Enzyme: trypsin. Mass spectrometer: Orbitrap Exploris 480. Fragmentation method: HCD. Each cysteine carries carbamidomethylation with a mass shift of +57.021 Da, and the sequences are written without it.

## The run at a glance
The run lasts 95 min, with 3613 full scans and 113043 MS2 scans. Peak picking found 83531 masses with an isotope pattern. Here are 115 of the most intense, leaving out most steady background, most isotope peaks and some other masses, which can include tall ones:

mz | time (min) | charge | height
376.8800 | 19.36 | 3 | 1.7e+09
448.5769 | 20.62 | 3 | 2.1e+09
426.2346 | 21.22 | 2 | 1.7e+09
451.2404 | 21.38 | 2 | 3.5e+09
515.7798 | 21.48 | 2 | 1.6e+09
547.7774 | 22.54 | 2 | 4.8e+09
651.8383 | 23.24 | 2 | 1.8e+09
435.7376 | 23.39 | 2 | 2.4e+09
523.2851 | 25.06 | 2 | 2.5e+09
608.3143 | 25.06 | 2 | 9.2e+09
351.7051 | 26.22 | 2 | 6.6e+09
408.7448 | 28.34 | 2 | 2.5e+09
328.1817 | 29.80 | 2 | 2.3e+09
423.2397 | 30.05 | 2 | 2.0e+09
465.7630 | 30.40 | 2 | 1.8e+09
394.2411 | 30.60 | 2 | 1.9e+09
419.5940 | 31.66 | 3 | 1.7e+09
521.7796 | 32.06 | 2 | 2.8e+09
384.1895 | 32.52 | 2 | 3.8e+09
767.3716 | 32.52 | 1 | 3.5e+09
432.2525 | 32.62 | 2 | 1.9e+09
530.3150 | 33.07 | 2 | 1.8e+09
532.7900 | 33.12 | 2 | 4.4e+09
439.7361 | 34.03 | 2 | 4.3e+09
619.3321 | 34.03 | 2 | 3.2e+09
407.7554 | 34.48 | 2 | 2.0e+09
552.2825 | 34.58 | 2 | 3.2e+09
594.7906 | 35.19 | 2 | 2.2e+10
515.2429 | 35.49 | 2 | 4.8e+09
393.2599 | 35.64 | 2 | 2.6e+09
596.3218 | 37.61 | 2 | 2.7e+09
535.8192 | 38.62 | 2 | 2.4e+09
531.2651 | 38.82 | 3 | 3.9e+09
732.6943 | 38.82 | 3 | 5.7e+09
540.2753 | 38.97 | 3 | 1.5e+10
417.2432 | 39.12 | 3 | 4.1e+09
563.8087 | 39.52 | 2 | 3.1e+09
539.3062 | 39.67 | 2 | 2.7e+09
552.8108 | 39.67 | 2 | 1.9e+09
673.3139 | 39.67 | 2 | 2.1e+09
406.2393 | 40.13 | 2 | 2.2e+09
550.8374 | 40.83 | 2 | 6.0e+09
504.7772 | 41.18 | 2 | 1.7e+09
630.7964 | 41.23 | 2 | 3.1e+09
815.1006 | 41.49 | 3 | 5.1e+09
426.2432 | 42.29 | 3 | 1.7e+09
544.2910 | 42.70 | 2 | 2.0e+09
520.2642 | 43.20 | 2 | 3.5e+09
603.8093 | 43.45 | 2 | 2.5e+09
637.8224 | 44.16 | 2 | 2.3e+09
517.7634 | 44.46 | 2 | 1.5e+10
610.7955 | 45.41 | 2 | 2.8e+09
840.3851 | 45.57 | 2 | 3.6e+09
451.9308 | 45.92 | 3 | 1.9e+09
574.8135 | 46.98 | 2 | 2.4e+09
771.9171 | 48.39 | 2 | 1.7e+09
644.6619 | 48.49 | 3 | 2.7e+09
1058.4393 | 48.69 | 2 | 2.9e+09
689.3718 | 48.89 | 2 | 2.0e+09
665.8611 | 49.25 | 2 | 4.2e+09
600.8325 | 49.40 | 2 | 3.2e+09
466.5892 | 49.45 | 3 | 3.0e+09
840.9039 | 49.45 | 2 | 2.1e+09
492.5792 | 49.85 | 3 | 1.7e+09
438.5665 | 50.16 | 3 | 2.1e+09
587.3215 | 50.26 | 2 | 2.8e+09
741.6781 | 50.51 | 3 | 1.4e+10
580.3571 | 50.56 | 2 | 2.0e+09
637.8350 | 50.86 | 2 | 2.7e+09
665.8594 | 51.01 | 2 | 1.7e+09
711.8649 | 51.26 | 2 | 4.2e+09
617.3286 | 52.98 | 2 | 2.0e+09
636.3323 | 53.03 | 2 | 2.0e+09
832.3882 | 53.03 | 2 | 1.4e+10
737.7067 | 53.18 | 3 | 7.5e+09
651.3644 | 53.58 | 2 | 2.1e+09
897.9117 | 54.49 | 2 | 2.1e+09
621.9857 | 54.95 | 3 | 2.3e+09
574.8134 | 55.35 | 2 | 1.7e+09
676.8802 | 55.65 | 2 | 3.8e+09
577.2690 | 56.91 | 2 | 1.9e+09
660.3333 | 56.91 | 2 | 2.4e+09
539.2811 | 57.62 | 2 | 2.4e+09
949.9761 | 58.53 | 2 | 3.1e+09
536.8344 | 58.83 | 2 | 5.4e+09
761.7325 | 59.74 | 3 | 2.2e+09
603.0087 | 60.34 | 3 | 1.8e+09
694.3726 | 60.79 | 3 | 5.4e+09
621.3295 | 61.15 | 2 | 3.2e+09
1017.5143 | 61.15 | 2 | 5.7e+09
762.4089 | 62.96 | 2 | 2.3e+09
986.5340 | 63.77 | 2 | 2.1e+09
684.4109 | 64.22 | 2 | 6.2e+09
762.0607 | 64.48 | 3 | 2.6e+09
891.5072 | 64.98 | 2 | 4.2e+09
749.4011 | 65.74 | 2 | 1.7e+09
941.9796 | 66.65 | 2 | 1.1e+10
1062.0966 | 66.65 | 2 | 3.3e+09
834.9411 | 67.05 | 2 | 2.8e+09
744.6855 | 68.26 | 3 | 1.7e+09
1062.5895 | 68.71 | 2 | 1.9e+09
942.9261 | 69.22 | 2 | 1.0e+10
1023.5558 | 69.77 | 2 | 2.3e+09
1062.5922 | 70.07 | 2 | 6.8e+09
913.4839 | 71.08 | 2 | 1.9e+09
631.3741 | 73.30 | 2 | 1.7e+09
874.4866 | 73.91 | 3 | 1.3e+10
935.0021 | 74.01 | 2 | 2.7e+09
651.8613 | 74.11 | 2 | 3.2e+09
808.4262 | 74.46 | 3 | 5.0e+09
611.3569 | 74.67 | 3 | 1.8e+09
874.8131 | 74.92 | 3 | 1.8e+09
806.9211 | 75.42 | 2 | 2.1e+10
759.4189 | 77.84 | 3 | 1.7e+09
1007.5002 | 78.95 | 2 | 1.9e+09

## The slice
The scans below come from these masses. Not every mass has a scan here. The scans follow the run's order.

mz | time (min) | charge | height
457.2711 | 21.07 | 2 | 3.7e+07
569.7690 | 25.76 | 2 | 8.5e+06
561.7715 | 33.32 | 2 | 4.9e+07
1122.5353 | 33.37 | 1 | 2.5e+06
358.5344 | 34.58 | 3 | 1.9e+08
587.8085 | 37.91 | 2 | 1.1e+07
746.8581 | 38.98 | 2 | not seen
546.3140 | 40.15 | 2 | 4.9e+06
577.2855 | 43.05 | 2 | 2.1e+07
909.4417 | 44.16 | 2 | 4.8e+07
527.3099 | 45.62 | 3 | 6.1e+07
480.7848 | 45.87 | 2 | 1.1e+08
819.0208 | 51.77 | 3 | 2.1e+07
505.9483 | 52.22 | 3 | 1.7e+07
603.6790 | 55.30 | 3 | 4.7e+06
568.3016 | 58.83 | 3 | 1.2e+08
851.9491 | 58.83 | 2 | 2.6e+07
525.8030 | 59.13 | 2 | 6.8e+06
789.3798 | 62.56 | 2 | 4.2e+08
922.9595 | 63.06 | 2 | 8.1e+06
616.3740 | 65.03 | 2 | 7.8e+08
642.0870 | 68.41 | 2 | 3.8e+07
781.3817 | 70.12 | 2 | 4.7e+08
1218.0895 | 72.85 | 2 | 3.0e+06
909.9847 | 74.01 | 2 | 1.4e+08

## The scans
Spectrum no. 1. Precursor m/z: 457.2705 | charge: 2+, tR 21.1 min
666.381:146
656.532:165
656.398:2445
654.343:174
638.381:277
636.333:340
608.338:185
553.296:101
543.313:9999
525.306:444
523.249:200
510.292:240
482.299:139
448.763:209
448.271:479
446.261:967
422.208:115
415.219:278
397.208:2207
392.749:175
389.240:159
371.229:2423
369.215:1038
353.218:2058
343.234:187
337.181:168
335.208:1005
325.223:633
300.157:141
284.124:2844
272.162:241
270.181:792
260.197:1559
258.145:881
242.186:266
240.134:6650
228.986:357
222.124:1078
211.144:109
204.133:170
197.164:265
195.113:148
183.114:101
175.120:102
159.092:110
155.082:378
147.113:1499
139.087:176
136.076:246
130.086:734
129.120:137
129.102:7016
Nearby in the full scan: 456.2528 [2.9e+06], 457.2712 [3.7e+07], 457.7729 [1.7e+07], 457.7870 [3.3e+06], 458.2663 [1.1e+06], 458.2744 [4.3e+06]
Annotated peaks: 147.113 is y1+, 260.197 is y2+, 389.240 is y3+, 446.261 is y4+, 543.313 is y5+, 272.162 is y5++, 656.398 is y6+, 392.749 is y7++, 258.145 is b2+, 371.229 is b3+, 525.306 is b5+, 654.343 is b6+, 129.102 is y1-H2O+, 130.086 is y1-NH3+, 242.186 is y2-H2O+, 638.381 is y6-H2O+, 240.134 is b2-H2O+, 353.218 is b3-H2O+, 636.333 is b6-H2O+, 343.234 is a3+, 448.271 is precursor-H2O++, 448.763 is precursor-NH3++, 155.082 is int PG, 211.144 is int LP, 284.124 is int PGE, 300.157 is int GEI, 397.208 is int LPGE
Proposed peptides:
- EKLPGEIK (confidence 0.99)

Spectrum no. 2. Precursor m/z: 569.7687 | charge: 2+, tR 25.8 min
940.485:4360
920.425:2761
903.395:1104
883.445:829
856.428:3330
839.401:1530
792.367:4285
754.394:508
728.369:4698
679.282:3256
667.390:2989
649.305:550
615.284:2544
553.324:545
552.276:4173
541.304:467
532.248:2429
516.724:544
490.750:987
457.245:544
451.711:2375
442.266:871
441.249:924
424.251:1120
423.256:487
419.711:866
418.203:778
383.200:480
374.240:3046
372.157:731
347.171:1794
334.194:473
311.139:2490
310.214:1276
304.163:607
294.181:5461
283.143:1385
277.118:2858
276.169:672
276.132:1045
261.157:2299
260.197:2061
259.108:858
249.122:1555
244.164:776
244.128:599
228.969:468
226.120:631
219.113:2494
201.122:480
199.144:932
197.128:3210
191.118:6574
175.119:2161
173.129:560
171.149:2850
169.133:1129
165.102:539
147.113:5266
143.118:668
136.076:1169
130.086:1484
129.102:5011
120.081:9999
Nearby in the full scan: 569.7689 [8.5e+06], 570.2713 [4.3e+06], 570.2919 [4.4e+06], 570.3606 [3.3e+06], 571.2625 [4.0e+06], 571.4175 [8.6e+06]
Annotated peaks: 175.119 is y1+, 304.163 is y2+, 418.203 is y3+, 532.248 is y4+, 679.282 is y5+, 792.367 is y6+, 920.425 is y7+, 219.113 is b2+, 347.171 is b3+, 615.284 is y5-CH4SO+, 728.369 is y6-CH4SO+, 856.428 is y7-CH4SO+, 903.395 is y7-NH3+, 451.711 is y7-H2O++, 191.118 is a2+, 120.081 is imm. F
Proposed peptides:
- AFQLM(+15.99)NNER (confidence 0.99)

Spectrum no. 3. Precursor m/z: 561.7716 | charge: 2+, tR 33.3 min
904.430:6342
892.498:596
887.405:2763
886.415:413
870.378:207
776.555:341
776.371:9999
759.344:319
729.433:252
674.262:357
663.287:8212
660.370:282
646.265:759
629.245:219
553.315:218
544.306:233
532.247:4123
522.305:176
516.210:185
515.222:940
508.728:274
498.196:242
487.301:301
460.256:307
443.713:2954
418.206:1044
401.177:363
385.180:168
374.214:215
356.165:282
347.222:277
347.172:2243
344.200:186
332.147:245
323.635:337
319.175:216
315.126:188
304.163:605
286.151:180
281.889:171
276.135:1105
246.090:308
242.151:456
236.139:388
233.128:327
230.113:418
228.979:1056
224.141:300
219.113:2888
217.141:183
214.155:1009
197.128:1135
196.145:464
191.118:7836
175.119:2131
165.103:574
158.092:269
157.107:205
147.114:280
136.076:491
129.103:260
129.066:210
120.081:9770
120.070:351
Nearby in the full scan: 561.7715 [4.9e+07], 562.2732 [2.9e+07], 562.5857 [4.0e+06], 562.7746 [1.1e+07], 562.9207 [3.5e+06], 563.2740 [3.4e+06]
Relative to scan 2, this peptide measures about 15.99 Da lighter. The peaks in common include that scan's b2+, b3+, y1+, y2+, y3+ and y4+. Shifted by that mass: scan 2's y5+ to 663.287, y6+ to 776.371, y7+ to 904.430.
Annotated peaks: 175.119 is y1+, 304.163 is y2+, 418.206 is y3+, 532.247 is y4+, 663.287 is y5+, 332.147 is y5++, 776.371 is y6+, 904.430 is y7+, 219.113 is b2+, 347.172 is b3+, 460.256 is b4+, 157.107 is y1-H2O+, 158.092 is y1-NH3+, 286.151 is y2-H2O+, 401.177 is y3-NH3+, 515.222 is y4-NH3+, 646.265 is y5-NH3+, 323.635 is y5-NH3++, 759.344 is y6-NH3+, 886.415 is y7-H2O+, 887.405 is y7-NH3+, 443.713 is y7-H2O++, 191.118 is a2+, 319.175 is a3+, 214.155 is int QL-CO, 242.151 is int QL, 246.090 is int MN, 276.135 is int FQ, 120.081 is imm. F
Proposed peptides:
- AFQLMNNER (confidence 0.99)

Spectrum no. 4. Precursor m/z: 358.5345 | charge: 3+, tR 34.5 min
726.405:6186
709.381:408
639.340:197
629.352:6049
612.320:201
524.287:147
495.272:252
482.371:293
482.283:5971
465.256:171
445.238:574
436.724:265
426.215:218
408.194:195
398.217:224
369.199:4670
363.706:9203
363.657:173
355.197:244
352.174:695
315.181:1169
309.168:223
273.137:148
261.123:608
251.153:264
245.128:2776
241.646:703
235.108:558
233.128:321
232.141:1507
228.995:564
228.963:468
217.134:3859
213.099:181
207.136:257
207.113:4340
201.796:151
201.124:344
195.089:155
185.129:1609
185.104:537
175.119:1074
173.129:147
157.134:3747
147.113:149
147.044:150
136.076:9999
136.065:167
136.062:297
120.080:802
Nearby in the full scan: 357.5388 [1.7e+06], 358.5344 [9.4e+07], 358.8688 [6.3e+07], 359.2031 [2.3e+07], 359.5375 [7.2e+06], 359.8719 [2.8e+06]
Annotated peaks: 175.119 is y1+, 232.141 is y2+, 369.199 is y3+, 185.104 is y3++, 482.283 is y4+, 241.646 is y4++, 629.352 is y5+, 315.181 is y5++, 726.405 is y6+, 363.706 is y6++, 185.129 is b2+, 352.174 is y3-NH3+, 465.256 is y4-NH3+, 612.320 is y5-NH3+, 709.381 is y6-NH3+, 355.197 is y6-NH3++, 436.724 is y7-NH3++, 157.134 is a2+, 195.089 is int HG, 207.113 is int AY-CO, 217.134 is int PF-CO, 233.128 is int YP-CO, 235.108 is int AY, 245.128 is int PF, 251.153 is int IH, 261.123 is int YP, 398.217 is int FIH, 408.194 is int YPF, 495.272 is int PFIH, 120.080 is imm. F, 136.076 is imm. Y
Proposed peptides:
- LAYPFIHGR (confidence 0.99)

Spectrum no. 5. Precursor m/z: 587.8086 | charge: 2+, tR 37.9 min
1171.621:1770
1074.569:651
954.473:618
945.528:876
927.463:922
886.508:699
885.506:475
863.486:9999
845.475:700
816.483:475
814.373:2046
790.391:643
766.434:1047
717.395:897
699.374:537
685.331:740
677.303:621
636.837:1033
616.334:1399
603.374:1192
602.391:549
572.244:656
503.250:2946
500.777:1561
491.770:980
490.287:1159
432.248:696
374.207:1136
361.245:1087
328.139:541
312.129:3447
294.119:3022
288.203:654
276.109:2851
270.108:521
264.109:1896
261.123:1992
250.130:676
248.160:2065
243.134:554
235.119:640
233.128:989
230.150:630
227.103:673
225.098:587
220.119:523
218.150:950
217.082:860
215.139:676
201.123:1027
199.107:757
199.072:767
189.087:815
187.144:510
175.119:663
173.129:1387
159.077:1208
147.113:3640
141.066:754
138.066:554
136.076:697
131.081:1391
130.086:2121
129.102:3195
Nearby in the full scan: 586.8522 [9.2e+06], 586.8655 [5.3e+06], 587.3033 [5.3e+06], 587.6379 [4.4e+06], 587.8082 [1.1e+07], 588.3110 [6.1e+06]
Annotated peaks: 147.113 is y1+, 248.160 is y2+, 361.245 is y3+, 490.287 is y4+, 603.374 is y5+, 766.434 is y6+, 863.486 is y7+, 432.248 is y7++, 500.777 is y8++, 312.129 is b3+, 572.244 is b5+, 685.331 is b6+, 814.373 is b7+, 927.463 is b8+, 129.102 is y1-H2O+, 130.086 is y1-NH3+, 230.150 is y2-H2O+, 845.475 is y7-H2O+, 491.770 is y8-H2O++, 294.119 is b3-H2O+, 187.144 is int LT-CO, 215.139 is int LT, 225.098 is int SH, 233.128 is int PY-CO, 235.119 is int HP, 243.134 is int IE, 261.123 is int PY, 374.207 is int PYI, 503.250 is int PYIE, 616.334 is int PYIEL, 136.076 is imm. Y
Proposed peptides:
- SSHPYIELTK (confidence 0.99)

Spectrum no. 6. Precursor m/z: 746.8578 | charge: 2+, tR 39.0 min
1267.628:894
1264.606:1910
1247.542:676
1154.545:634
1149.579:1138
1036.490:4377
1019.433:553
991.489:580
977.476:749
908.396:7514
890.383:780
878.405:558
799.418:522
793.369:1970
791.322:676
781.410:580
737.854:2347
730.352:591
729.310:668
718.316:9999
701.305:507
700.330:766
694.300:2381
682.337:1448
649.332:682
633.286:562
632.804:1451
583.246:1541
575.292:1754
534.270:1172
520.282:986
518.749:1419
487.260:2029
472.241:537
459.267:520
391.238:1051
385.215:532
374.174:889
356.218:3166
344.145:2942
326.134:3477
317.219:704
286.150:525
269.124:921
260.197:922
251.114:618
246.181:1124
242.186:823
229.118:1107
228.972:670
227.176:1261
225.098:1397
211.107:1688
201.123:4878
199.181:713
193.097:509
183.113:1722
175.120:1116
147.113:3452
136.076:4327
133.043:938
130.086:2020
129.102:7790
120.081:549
Annotated peaks: no assignments
Proposed peptides: none found

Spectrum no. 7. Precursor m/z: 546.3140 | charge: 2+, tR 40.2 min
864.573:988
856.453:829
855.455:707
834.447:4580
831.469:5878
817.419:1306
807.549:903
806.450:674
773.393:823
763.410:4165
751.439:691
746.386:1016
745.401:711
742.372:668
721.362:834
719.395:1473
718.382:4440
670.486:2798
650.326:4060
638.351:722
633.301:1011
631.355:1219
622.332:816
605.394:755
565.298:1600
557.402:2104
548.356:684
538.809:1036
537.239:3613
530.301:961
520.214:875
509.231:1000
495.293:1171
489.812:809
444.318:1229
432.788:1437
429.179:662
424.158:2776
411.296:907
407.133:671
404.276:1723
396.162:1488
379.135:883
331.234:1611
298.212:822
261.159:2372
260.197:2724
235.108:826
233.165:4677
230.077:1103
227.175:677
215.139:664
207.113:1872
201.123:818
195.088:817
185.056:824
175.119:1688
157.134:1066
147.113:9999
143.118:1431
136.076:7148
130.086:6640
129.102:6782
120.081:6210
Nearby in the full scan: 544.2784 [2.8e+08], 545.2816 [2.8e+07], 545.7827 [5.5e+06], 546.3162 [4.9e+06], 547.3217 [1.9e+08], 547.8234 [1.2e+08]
Annotated peaks: 175.119 is y1+, 530.301 is y4+, 631.355 is y5+, 718.382 is y6+, 831.469 is y7+, 261.159 is b2+, 233.165 is a2+, 120.081 is imm. F
Proposed peptides:
- FLLSTQVQR (confidence 0.98)

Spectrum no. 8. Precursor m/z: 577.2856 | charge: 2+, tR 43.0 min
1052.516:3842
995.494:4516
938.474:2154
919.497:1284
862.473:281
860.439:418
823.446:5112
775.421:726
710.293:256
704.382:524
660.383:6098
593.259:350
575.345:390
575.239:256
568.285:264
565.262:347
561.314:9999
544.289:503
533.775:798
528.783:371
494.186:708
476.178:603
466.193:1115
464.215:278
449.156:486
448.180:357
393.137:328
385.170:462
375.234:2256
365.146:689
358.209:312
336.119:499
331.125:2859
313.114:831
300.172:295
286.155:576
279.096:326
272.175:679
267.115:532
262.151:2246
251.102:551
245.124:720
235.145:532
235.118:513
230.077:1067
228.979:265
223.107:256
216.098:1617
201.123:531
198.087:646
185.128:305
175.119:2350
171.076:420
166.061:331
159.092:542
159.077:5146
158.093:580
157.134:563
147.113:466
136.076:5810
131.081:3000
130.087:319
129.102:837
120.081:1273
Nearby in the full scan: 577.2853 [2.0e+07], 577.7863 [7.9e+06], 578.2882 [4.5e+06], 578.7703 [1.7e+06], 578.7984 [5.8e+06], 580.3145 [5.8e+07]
Annotated peaks: 175.119 is y1+, 262.151 is y2+, 375.234 is y3+, 561.314 is y4+, 660.383 is y5+, 823.446 is y6+, 938.474 is y7+, 995.494 is y8+, 1052.516 is y9+, 159.077 is b2+, 216.098 is b3+, 331.125 is b4+, 494.186 is b5+, 593.259 is b6+, 158.093 is y1-NH3+, 245.124 is y2-NH3+, 358.209 is y3-NH3+, 544.289 is y4-NH3+, 198.087 is b3-H2O+, 313.114 is b4-H2O+, 476.178 is b5-H2O+, 131.081 is a2+, 466.193 is a5+, 565.262 is a6+, 568.285 is precursor-H2O++, 201.123 is int IS, 230.077 is int GGD, 251.102 is int DY-CO, 272.175 is int WI-CO, 279.096 is int DY, 286.155 is int VW, 300.172 is int WI, 336.119 is int GDY, 393.137 is int GGDY, 136.076 is imm. Y, 159.092 is imm. W
Proposed peptides:
- TGGDYVWISR (confidence 0.85)
- TGGDYVWLSR (confidence 0.10)

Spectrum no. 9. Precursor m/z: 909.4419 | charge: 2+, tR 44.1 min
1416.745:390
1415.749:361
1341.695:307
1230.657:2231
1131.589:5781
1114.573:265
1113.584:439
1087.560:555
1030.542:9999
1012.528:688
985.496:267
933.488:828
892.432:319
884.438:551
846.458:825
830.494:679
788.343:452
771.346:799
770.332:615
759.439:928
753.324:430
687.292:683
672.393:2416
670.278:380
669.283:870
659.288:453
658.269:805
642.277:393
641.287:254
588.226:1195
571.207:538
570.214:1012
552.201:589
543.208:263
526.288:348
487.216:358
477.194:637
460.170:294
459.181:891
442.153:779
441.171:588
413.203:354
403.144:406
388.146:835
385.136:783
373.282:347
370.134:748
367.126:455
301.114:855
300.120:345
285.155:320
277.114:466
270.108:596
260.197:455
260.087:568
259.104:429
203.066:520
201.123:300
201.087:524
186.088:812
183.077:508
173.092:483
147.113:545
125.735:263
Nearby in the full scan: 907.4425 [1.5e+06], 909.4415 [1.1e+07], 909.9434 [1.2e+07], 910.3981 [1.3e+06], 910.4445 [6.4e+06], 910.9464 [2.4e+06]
Annotated peaks: 147.113 is y1+, 260.197 is y2+, 373.282 is y3+, 672.393 is y6+, 846.458 is y8+, 933.488 is y9+, 1030.542 is y10+, 1131.589 is y11+, 1230.657 is y12+, 1415.749 is y14+, 201.087 is b2+, 403.144 is b4+, 460.170 is b5+, 588.226 is b6+, 687.292 is b7+, 788.343 is b8+, 1012.528 is y10-H2O+, 1113.584 is y11-H2O+, 1114.573 is y11-NH3+, 1341.695 is y13-NH3+, 183.077 is b2-H2O+, 270.108 is b3-H2O+, 385.136 is b4-H2O+, 442.153 is b5-H2O+, 570.214 is b6-H2O+, 669.283 is b7-H2O+, 770.332 is b8-H2O+, 173.092 is a2+, 186.088 is int GQ, 201.123 is int VT, 203.066 is int SD, 260.087 is int SDG, 285.155 is int GQV, 300.120 is int PSD, 301.114 is int DGQ, 388.146 is int SDGQ, 413.203 is int PSDL, 526.288 is int PSDLL, 1416.745 is y14+ 13C
Proposed peptides:
- EASDGQVTPSSSPSDLLK (confidence 0.99)

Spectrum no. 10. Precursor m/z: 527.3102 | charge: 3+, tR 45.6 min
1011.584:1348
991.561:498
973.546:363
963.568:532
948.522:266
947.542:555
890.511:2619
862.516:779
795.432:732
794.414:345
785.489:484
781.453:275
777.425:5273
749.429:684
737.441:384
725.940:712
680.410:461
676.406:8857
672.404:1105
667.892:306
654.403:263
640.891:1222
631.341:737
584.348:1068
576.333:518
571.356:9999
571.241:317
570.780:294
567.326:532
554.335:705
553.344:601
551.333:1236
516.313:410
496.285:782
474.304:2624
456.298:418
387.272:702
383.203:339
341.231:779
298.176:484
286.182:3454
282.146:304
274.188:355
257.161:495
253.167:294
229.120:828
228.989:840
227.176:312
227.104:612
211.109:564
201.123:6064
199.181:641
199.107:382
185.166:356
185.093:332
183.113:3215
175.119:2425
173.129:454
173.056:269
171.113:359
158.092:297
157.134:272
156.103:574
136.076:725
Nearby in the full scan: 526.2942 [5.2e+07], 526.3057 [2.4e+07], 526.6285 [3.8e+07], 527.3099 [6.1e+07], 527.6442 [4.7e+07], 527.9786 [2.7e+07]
Annotated peaks: 175.119 is y1+, 274.188 is y2+, 387.272 is y3+, 474.304 is y4+, 571.356 is y5+, 286.182 is y5++, 672.404 is y6+, 785.489 is y7+, 1011.584 is y9+, 584.348 is y10++, 640.891 is y11++, 676.406 is y12++, 725.940 is y13++, 229.120 is b2+, 795.432 is b7+, 158.092 is y1-NH3+, 257.161 is y2-NH3+, 553.344 is y5-H2O+, 554.335 is y5-NH3+, 667.892 is y12-NH3++, 211.109 is b2-H2O+, 282.146 is b3-H2O+, 551.333 is b5-H2O+, 777.425 is b7-H2O+, 890.511 is b8-H2O+, 991.561 is b9-H2O+, 496.285 is b9-H2O++, 201.123 is a2+, 171.113 is int VA, 185.093 is int PS, 199.107 is int TP, 227.104 is int PE, 298.176 is int PSI, 341.231 is int ALR, 383.203 is int RPE
Proposed peptides:
- EVALRPEITPSIVR (confidence 0.99)

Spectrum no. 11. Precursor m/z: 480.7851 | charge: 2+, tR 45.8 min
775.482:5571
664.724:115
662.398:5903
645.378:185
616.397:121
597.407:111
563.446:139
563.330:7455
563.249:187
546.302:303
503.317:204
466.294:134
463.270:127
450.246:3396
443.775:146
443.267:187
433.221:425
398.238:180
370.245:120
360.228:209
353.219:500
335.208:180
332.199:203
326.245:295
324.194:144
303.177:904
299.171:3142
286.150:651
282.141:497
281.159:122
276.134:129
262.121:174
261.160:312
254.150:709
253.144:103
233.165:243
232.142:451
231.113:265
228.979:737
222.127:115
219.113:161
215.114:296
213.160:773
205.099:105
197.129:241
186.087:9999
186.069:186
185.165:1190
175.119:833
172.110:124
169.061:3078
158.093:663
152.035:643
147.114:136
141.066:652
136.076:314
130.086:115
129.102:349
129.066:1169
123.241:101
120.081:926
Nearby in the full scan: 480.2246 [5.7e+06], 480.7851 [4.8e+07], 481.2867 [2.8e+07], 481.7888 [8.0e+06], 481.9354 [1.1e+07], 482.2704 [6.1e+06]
Annotated peaks: 175.119 is y1+, 232.142 is y2+, 303.177 is y3+, 450.246 is y4+, 563.330 is y5+, 662.398 is y6+, 775.482 is y7+, 186.087 is b2+, 299.171 is b3+, 398.238 is b4+, 215.114 is y2-NH3+, 286.150 is y3-NH3+, 433.221 is y4-NH3+, 546.302 is y5-NH3+, 645.378 is y6-NH3+, 169.061 is b2-NH3+, 281.159 is b3-H2O+, 282.141 is b3-NH3+, 158.093 is a2+, 370.245 is a4+, 129.066 is int AG, 185.165 is int LV-CO, 213.160 is int LV, 219.113 is int FA, 233.165 is int LF-CO, 261.160 is int LF, 276.134 is int FAG, 326.245 is int LVL, 332.199 is int LFA, 360.228 is int VLF, 120.081 is imm. F
Proposed peptides:
- GQLVLFAGR (confidence 0.99)

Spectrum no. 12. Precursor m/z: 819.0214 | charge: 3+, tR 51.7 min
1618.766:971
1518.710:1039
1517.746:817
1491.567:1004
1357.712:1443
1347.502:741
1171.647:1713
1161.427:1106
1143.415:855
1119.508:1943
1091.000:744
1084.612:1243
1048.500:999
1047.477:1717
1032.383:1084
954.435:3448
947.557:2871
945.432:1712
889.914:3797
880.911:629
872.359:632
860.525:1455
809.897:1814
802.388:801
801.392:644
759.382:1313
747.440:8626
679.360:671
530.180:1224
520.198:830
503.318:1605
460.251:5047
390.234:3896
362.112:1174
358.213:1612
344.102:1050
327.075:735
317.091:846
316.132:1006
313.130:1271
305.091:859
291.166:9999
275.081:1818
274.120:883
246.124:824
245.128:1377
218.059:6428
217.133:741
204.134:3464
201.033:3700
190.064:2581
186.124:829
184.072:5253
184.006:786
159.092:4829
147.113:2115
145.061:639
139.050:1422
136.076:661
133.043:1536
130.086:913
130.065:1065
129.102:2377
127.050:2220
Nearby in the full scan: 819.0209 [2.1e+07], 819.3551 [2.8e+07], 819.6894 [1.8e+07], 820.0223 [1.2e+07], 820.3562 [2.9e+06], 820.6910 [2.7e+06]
Annotated peaks: 147.113 is y1+, 204.134 is y2+, 291.166 is y3+, 390.234 is y4+, 503.318 is y5+, 747.440 is y7+, 860.525 is y8+, 947.557 is y9+, 1084.612 is y10+, 1171.647 is y11+, 1357.712 is y13+, 679.360 is y13++, 1517.746 is y14+, 809.897 is y15++, 889.914 is y16++, 954.435 is y17++, 1047.477 is y18++, 1091.000 is y19++, 1119.508 is y20++, 218.059 is b2+, 275.081 is b3+, 362.112 is b4+, 129.102 is y1-H2O+, 130.086 is y1-NH3+, 186.124 is y2-H2O+, 801.392 is y15-NH3++, 880.911 is y16-H2O++, 945.432 is y17-H2O++, 344.102 is b4-H2O+, 530.180 is b5-H2O+, 190.064 is a2+, 127.050 is int GS-H2O, 145.061 is int GS, 217.133 is int PF-CO, 245.128 is int PF, 246.124 is int SW-CO, 274.120 is int SW, 305.091 is int CGS, 316.132 is int WE, 358.213 is int LPF, 133.043 is imm. C(cam), 159.092 is imm. W
Proposed peptides:
- GCGSWECTCGESHSLPFLVSGK (confidence 0.99)

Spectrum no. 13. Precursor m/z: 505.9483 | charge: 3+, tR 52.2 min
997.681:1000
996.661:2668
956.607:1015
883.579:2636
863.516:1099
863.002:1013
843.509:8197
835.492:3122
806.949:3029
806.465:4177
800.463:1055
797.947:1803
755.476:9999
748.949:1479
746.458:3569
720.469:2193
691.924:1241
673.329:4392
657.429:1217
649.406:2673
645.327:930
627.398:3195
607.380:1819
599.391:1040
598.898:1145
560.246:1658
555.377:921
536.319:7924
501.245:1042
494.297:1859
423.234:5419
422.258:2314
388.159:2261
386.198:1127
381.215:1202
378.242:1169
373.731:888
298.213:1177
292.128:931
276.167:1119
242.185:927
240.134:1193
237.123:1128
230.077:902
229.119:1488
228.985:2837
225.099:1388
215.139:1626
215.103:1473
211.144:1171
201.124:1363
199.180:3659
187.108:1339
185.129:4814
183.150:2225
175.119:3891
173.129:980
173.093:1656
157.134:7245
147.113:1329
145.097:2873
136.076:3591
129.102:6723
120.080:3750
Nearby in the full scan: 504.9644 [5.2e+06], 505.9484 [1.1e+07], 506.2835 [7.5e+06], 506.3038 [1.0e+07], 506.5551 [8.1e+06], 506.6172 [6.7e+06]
Annotated peaks: 175.119 is y1+, 276.167 is y2+, 423.234 is y3+, 536.319 is y4+, 649.406 is y5+, 746.458 is y6+, 373.731 is y6++, 843.509 is y7+, 422.258 is y7++, 173.093 is b2+, 560.246 is b5+, 673.329 is b6+, 145.097 is a2+, 388.159 is int YSH, 501.245 is int YSHL, 120.080 is imm. F, 136.076 is imm. Y
Proposed peptides:
- ATYSHLPPLLFTR (confidence 0.99)

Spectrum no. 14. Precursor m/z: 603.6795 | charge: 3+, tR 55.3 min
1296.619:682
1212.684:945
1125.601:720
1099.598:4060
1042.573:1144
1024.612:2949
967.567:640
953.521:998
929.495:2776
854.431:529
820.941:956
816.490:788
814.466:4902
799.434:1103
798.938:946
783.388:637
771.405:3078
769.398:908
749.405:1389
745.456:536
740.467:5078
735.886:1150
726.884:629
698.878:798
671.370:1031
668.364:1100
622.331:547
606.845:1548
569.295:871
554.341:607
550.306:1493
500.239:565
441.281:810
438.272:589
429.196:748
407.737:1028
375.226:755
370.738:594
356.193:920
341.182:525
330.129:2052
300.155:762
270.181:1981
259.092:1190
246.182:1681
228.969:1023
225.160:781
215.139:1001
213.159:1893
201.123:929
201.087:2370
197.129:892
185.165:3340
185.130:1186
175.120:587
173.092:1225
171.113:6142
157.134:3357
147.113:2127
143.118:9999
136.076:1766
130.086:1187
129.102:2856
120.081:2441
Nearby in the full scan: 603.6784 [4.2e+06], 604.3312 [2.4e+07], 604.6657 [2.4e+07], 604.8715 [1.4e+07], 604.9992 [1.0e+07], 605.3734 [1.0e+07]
Annotated peaks: 175.120 is y1+, 745.456 is y7+, 816.490 is y8+, 1125.601 is y11+, 698.878 is y14++, 749.405 is y15++, 798.938 is y16++, 213.159 is b2+, 185.165 is a2+, 799.434 is y16++ 13C
Proposed peptides:
- IVVTGTLGDHAIAVLSSR (confidence 0.90)

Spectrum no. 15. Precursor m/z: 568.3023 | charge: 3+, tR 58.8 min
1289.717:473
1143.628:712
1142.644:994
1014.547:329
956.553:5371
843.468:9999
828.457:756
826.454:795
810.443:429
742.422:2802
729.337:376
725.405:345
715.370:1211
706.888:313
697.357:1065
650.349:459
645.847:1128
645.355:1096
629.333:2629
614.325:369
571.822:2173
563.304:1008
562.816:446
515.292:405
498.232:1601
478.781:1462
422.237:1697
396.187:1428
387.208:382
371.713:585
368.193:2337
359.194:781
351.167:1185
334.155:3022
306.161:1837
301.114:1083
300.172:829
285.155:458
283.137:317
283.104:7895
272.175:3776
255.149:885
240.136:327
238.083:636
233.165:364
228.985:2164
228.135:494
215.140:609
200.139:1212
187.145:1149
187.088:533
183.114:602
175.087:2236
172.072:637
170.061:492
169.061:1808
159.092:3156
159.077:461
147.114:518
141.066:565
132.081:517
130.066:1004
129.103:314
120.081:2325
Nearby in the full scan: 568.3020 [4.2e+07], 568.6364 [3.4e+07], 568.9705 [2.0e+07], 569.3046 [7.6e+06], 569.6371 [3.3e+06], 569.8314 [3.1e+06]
Annotated peaks: 147.114 is y1+, 359.194 is y3+, 515.292 is y4+, 629.333 is y5+, 742.422 is y6+, 371.713 is y6++, 843.468 is y7+, 422.237 is y7++, 956.553 is y8+, 478.781 is y8++, 1142.644 is y9+, 571.822 is y9++, 1289.717 is y10+, 645.355 is y10++, 301.114 is b3+, 129.103 is y1-H2O+, 306.161 is y5-H2O++, 725.405 is y6-NH3+, 826.454 is y7-NH3+, 562.816 is y9-H2O++, 563.304 is y9-NH3++, 169.061 is b2-H2O+, 283.104 is b3-H2O+, 396.187 is b4-H2O+, 729.337 is b6-H2O+, 159.077 is a2+, 172.072 is int GN, 187.145 is int IT-CO, 200.139 is int NL-CO, 215.140 is int IT, 228.135 is int NL, 272.175 is int WI-CO, 285.155 is int GNL, 300.172 is int WI, 334.155 is int FW, 120.081 is imm. F, 159.092 is imm. W
Proposed peptides:
- EGNLFWITLNRPDK (confidence 0.99)

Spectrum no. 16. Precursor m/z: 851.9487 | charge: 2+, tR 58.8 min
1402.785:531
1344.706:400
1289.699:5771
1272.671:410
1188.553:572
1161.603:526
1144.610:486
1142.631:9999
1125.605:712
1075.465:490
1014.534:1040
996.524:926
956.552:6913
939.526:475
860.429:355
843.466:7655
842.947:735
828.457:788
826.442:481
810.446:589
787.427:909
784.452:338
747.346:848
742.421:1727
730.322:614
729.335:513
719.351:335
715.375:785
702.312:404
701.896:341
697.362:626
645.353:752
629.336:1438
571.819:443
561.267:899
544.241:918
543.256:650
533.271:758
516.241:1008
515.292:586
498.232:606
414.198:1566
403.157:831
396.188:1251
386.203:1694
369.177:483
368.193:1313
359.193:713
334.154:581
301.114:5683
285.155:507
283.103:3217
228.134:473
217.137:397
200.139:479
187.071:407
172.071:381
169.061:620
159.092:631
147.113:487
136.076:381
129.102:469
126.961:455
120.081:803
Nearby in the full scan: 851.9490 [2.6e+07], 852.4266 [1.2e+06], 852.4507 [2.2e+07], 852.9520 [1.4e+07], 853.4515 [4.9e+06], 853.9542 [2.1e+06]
Same neutral mass as scan 15, at another charge and at about the same time. The peaks in common include scan 15's y5+, y6+, y7+, y8+, y9+, y9++, y10+ and y10++.
Annotated peaks: 147.113 is y1+, 359.193 is y3+, 515.292 is y4+, 629.336 is y5+, 742.421 is y6+, 843.466 is y7+, 956.552 is y8+, 1142.631 is y9+, 571.819 is y9++, 1289.699 is y10+, 645.353 is y10++, 1402.785 is y11+, 701.896 is y11++, 787.427 is y13++, 187.071 is b2+, 301.114 is b3+, 414.198 is b4+, 561.267 is b5+, 747.346 is b6+, 860.429 is b7+, 1344.706 is b11+, 129.102 is y1-H2O+, 826.442 is y7-NH3+, 939.526 is y8-NH3+, 1125.605 is y9-NH3+, 1272.671 is y10-NH3+, 169.061 is b2-H2O+, 283.103 is b3-H2O+, 396.188 is b4-H2O+, 543.256 is b5-H2O+, 544.241 is b5-NH3+, 729.335 is b6-H2O+, 730.322 is b6-NH3+, 386.203 is a4+, 533.271 is a5+, 719.351 is a6+, 842.947 is precursor-H2O++, 172.071 is int GN, 200.139 is int NL-CO, 228.134 is int NL, 285.155 is int GNL, 334.154 is int FW, 120.081 is imm. F, 159.092 is imm. W
Proposed peptides:
- EGNLFWITLNRPDK (confidence 0.99)

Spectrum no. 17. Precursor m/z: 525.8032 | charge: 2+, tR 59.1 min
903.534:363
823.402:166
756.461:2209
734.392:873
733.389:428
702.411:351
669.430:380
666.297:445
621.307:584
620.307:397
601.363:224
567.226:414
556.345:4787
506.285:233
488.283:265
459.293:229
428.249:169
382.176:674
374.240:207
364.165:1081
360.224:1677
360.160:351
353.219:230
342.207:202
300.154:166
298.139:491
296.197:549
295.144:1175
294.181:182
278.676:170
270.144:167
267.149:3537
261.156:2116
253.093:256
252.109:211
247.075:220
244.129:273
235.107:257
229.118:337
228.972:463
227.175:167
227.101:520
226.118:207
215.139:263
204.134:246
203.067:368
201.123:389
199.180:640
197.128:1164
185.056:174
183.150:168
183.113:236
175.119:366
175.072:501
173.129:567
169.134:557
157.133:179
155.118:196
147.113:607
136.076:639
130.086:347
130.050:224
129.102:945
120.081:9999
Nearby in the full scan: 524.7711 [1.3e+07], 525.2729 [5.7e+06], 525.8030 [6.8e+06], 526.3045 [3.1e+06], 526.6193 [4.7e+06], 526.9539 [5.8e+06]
Annotated peaks: 147.113 is y1+, 204.134 is y2+, 261.156 is y3+, 360.224 is y4+, 459.293 is y5+, 556.345 is y6+, 278.676 is y6++, 669.430 is y7+, 756.461 is y8+, 903.534 is y9+, 295.144 is b2+, 382.176 is b3+, 129.102 is y1-H2O+, 130.086 is y1-NH3+, 244.129 is y3-NH3+, 364.165 is b3-H2O+, 267.149 is a2+, 169.134 is int PV-CO, 173.129 is int SI-CO, 183.113 is int SI-H2O, 197.128 is int PV, 201.123 is int SI, 235.107 is int FS, 296.197 is int PVV, 353.219 is int PVVG, 120.081 is imm. F
Proposed peptides:
- FFSIPVVGGK (confidence 0.99)

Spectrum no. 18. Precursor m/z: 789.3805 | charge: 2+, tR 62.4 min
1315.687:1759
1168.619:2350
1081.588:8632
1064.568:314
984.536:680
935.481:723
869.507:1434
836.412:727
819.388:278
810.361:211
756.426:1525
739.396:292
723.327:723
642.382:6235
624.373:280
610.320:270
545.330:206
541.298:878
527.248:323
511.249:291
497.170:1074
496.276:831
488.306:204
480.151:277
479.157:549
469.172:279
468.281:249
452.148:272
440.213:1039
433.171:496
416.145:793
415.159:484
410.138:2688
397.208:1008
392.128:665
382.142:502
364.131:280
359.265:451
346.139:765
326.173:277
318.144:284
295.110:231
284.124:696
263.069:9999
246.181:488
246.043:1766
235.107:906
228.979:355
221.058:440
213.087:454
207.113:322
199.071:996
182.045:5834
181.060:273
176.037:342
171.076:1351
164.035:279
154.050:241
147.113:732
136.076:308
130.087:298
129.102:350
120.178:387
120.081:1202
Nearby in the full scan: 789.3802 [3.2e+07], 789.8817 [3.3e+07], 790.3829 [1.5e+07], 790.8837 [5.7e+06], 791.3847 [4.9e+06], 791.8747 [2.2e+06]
Annotated peaks: 147.113 is y1+, 246.181 is y2+, 359.265 is y3+, 488.306 is y4+, 545.330 is y5+, 642.382 is y6+, 756.426 is y7+, 869.507 is y8+, 984.536 is y9+, 1081.588 is y10+, 541.298 is y10++, 1168.619 is y11+, 1315.687 is y12+, 263.069 is b2+, 410.138 is b3+, 497.170 is b4+, 129.102 is y1-H2O+, 130.087 is y1-NH3+, 624.373 is y6-H2O+, 739.396 is y7-NH3+, 1064.568 is y10-NH3+, 199.071 is b2-CH4SO+, 346.139 is b3-CH4SO+, 392.128 is b3-H2O+, 433.171 is b4-CH4SO+, 479.157 is b4-H2O+, 382.142 is a3+, 469.172 is a4+, 207.113 is int FS-CO, 213.087 is int PD, 235.107 is int FS, 284.124 is int PGE, 295.110 is int M(+15.99)F, 326.173 is int PDL, 397.208 is int PGEL, 440.213 is int PDLN, 496.276 is int PGELV, 120.081 is imm. F
Proposed peptides:
- DM(+15.99)FSPDLNPGELVK (confidence 0.99)

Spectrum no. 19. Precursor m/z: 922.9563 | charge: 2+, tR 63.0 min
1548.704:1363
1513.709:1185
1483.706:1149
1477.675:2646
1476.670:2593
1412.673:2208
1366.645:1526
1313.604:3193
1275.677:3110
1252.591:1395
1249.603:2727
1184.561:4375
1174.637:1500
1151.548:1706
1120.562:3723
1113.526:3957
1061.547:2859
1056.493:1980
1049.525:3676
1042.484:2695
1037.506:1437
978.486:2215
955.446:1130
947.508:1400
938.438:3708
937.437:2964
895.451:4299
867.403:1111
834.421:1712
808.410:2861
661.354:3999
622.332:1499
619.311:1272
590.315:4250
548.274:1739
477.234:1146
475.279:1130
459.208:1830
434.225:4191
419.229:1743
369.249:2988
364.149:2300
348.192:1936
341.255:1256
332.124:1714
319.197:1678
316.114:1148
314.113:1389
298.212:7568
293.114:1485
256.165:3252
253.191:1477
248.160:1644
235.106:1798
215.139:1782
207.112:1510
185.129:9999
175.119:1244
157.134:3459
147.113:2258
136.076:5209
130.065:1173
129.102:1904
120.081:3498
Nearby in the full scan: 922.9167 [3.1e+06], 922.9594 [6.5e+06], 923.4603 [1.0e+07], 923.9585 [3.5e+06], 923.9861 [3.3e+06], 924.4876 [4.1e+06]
Annotated peaks: 147.113 is y1+, 248.160 is y2+, 319.197 is y3+, 434.225 is y4+, 590.315 is y6+, 895.451 is y9+, 1042.484 is y10+, 1113.526 is y11+, 1313.604 is y13+, 1476.670 is y14+, 185.129 is b2+, 298.212 is b3+, 369.249 is b4+, 661.354 is b6+, 1037.506 is b10+, 1184.561 is b11+, 129.102 is y1-H2O+, 978.486 is y10-CH4SO+, 1049.525 is y11-CH4SO+, 1120.562 is y12-CH4SO+, 1249.603 is y13-CH4SO+, 1412.673 is y14-CH4SO+, 1483.706 is y15-CH4SO+, 157.134 is a2+, 341.255 is a4+, 207.112 is int AY-CO, 235.106 is int AY, 256.165 is int ALA, 293.114 is int YE, 348.192 is int LAY, 364.149 is int AYE, 419.229 is int ALAY, 477.234 is int LAYE, 120.081 is imm. F, 136.076 is imm. Y, 1477.675 is y14+ 13C
Proposed peptides:
- LALAYEAAM(+15.99)SFAGVDATK (confidence 0.99)

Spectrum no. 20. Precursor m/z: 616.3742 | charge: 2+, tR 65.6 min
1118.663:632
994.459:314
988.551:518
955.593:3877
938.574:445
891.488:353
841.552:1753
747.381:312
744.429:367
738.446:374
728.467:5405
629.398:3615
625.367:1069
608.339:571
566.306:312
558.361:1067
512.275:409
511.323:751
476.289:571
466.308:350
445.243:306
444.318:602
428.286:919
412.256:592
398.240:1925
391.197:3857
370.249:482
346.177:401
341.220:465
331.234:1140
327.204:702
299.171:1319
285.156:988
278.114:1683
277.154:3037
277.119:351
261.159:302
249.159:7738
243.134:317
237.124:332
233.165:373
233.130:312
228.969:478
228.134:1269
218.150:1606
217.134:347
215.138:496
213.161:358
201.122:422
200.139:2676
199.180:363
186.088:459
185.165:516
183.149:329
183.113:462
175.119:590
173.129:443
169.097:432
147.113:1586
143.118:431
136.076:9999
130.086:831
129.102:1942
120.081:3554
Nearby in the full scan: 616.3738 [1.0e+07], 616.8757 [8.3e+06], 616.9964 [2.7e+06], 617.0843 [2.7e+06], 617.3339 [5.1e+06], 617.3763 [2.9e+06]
Annotated peaks: 147.113 is y1+, 218.150 is y2+, 331.234 is y3+, 444.318 is y4+, 558.361 is y5+, 629.398 is y6+, 728.467 is y7+, 841.552 is y8+, 955.593 is y9+, 1118.663 is y10+, 277.154 is b2+, 391.197 is b3+, 129.102 is y1-H2O+, 130.086 is y1-NH3+, 200.139 is y2-H2O+, 201.122 is y2-NH3+, 938.574 is y9-NH3+, 249.159 is a2+, 185.165 is int IV-CO, 186.088 is int AN, 213.161 is int IV, 228.134 is int NI, 278.114 is int YN, 285.156 is int VAN, 299.171 is int ANL, 327.204 is int NIV, 341.220 is int NLI, 398.240 is int NIVA, 412.256 is int ANLI, 136.076 is imm. Y
Proposed peptides:
- LYNIVANLIAK (confidence 0.99)

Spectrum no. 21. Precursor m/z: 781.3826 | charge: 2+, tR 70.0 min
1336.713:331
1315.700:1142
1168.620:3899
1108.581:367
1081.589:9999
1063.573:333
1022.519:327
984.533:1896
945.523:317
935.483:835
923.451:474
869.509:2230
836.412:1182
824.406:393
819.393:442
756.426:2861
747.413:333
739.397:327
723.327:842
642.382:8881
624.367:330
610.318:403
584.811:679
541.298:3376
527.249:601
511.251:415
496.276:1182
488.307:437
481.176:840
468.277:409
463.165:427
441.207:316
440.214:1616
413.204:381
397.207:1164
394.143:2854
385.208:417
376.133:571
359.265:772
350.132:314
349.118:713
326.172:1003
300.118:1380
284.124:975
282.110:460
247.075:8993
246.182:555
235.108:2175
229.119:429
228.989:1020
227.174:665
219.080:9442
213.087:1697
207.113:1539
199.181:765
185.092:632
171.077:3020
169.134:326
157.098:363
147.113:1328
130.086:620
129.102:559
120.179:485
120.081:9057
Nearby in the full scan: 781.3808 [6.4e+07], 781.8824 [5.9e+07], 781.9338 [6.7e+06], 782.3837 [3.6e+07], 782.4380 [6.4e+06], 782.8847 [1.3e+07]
Relative to scan 18, this peptide measures about 16.00 Da lighter. The peaks in common include that scan's y6+, y7+, y8+, y9+, y10+, y10++, y11+ and y12+. Moved by the same mass: that scan's b2+ to 247.075, b3+ to 394.143, b4+ to 481.176.
Annotated peaks: 147.113 is y1+, 246.182 is y2+, 359.265 is y3+, 488.307 is y4+, 642.382 is y6+, 756.426 is y7+, 869.509 is y8+, 984.533 is y9+, 1081.589 is y10+, 541.298 is y10++, 1168.620 is y11+, 584.811 is y11++, 1315.700 is y12+, 247.075 is b2+, 394.143 is b3+, 481.176 is b4+, 129.102 is y1-H2O+, 130.086 is y1-NH3+, 624.367 is y6-H2O+, 739.397 is y7-NH3+, 1063.573 is y10-H2O+, 376.133 is b3-H2O+, 463.165 is b4-H2O+, 219.080 is a2+, 157.098 is int SP-CO, 185.092 is int SP, 207.113 is int FS-CO, 213.087 is int PD, 229.119 is int DL, 235.108 is int FS, 282.110 is int SPD-H2O, 284.124 is int PGE, 300.118 is int SPD, 326.172 is int PDL, 397.207 is int PGEL, 413.204 is int SPDL, 440.214 is int PDLN, 496.276 is int PGELV, 120.081 is imm. F
Proposed peptides:
- DMFSPDLNPGELVK (confidence 0.99)

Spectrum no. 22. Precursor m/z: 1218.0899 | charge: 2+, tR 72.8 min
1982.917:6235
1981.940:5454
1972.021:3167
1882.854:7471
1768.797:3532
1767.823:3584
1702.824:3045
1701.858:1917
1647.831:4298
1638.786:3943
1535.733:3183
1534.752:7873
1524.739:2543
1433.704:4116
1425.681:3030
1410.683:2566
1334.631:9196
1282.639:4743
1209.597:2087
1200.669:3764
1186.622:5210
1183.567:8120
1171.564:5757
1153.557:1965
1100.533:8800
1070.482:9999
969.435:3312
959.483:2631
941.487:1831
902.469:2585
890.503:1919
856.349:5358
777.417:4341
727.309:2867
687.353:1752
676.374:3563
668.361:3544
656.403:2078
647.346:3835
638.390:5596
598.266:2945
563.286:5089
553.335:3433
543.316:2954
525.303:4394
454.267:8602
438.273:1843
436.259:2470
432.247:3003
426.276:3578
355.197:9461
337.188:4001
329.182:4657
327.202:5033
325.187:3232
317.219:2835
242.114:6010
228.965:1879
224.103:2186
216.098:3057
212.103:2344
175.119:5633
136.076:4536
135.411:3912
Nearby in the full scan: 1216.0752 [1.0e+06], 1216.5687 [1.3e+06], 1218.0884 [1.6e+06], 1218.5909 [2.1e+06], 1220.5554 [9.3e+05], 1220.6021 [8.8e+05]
Annotated peaks: 175.119 is y1+, 598.266 is y4+, 727.309 is y5+, 856.349 is y6+, 969.435 is y7+, 1070.482 is y8+, 1183.567 is y9+, 1282.639 is y10+, 1410.683 is y11+, 1524.739 is y12+, 1638.786 is y13+, 1767.823 is y14+, 1882.854 is y15+, 242.114 is b3+, 355.197 is b4+, 454.267 is b5+, 553.335 is b6+, 668.361 is b7+, 1153.557 is b11+, 224.103 is b3-H2O+, 337.188 is b4-H2O+, 436.259 is b5-H2O+, 327.202 is a4+, 136.076 is imm. Y
Proposed peptides:
- PGSLVVDENNQVITIEEYMER (confidence 0.99)

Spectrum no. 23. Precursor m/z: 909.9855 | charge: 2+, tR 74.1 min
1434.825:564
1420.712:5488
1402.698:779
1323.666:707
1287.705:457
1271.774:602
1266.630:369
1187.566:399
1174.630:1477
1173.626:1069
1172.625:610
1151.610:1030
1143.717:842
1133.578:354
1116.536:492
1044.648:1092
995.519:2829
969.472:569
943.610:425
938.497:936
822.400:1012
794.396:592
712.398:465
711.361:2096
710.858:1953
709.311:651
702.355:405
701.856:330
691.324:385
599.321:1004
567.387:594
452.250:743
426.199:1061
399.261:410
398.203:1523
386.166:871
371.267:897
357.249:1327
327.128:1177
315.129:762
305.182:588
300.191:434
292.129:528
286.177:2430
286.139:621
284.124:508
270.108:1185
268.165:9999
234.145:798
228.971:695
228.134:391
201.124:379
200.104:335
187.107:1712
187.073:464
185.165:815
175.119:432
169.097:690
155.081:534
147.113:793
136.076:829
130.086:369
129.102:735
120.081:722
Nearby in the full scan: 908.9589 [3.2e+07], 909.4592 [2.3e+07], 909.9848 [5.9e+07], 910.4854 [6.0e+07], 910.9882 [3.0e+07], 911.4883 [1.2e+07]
Annotated peaks: 147.113 is y1+, 234.145 is y2+, 305.182 is y3+, 452.250 is y4+, 599.321 is y5+, 712.398 is y6+, 938.497 is y8+, 995.519 is y9+, 1151.610 is y11+, 1266.630 is y12+, 1323.666 is y13+, 1420.712 is y14+, 710.858 is y14++, 187.107 is b2+, 286.177 is b3+, 399.261 is b4+, 129.102 is y1-H2O+, 130.086 is y1-NH3+, 1402.698 is y14-H2O+, 701.856 is y14-H2O++, 169.097 is b2-H2O+, 268.165 is b3-H2O+, 371.267 is a4+, 155.081 is int PG, 270.108 is int PGD, 284.124 is int GPE, 300.191 is int SVI, 327.128 is int PGDG, 426.199 is int PGDGV, 120.081 is imm. F, 702.355 is y14-H2O++ 13C, 711.361 is y14++ 13C
Proposed peptides:
- VSVIPGDGVGPEIFFASK (confidence 0.99)

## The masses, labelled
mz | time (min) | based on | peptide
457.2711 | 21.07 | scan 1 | EKLPGEIK
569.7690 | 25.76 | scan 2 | AFQLM(+15.99)NNER
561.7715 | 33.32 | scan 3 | AFQLMNNER
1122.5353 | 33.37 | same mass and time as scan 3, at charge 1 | AFQLMNNER
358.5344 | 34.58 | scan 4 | LAYPFIHGR
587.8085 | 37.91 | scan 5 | SSHPYIELTK
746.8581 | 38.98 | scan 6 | unlabelled
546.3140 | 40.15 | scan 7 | FLLSTQVQR
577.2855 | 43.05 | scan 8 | TGGDYVWISR
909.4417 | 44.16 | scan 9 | EASDGQVTPSSSPSDLLK
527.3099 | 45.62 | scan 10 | EVALRPEITPSIVR
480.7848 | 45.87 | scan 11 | GQLVLFAGR
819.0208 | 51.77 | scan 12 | GCGSWECTCGESHSLPFLVSGK
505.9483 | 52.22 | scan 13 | ATYSHLPPLLFTR
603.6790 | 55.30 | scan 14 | IVVTGTLGDHAIAVLSSR
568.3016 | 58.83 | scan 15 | EGNLFWITLNRPDK
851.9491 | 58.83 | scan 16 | EGNLFWITLNRPDK
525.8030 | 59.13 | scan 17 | FFSIPVVGGK
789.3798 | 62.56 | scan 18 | DM(+15.99)FSPDLNPGELVK
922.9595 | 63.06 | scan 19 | LALAYEAAM(+15.99)SFAGVDATK
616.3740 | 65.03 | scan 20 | LYNIVANLIAK
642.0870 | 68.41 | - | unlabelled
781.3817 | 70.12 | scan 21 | DMFSPDLNPGELVK
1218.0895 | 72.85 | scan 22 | PGSLVVDENNQVITIEEYMER
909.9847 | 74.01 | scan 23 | VSVIPGDGVGPEIFFASK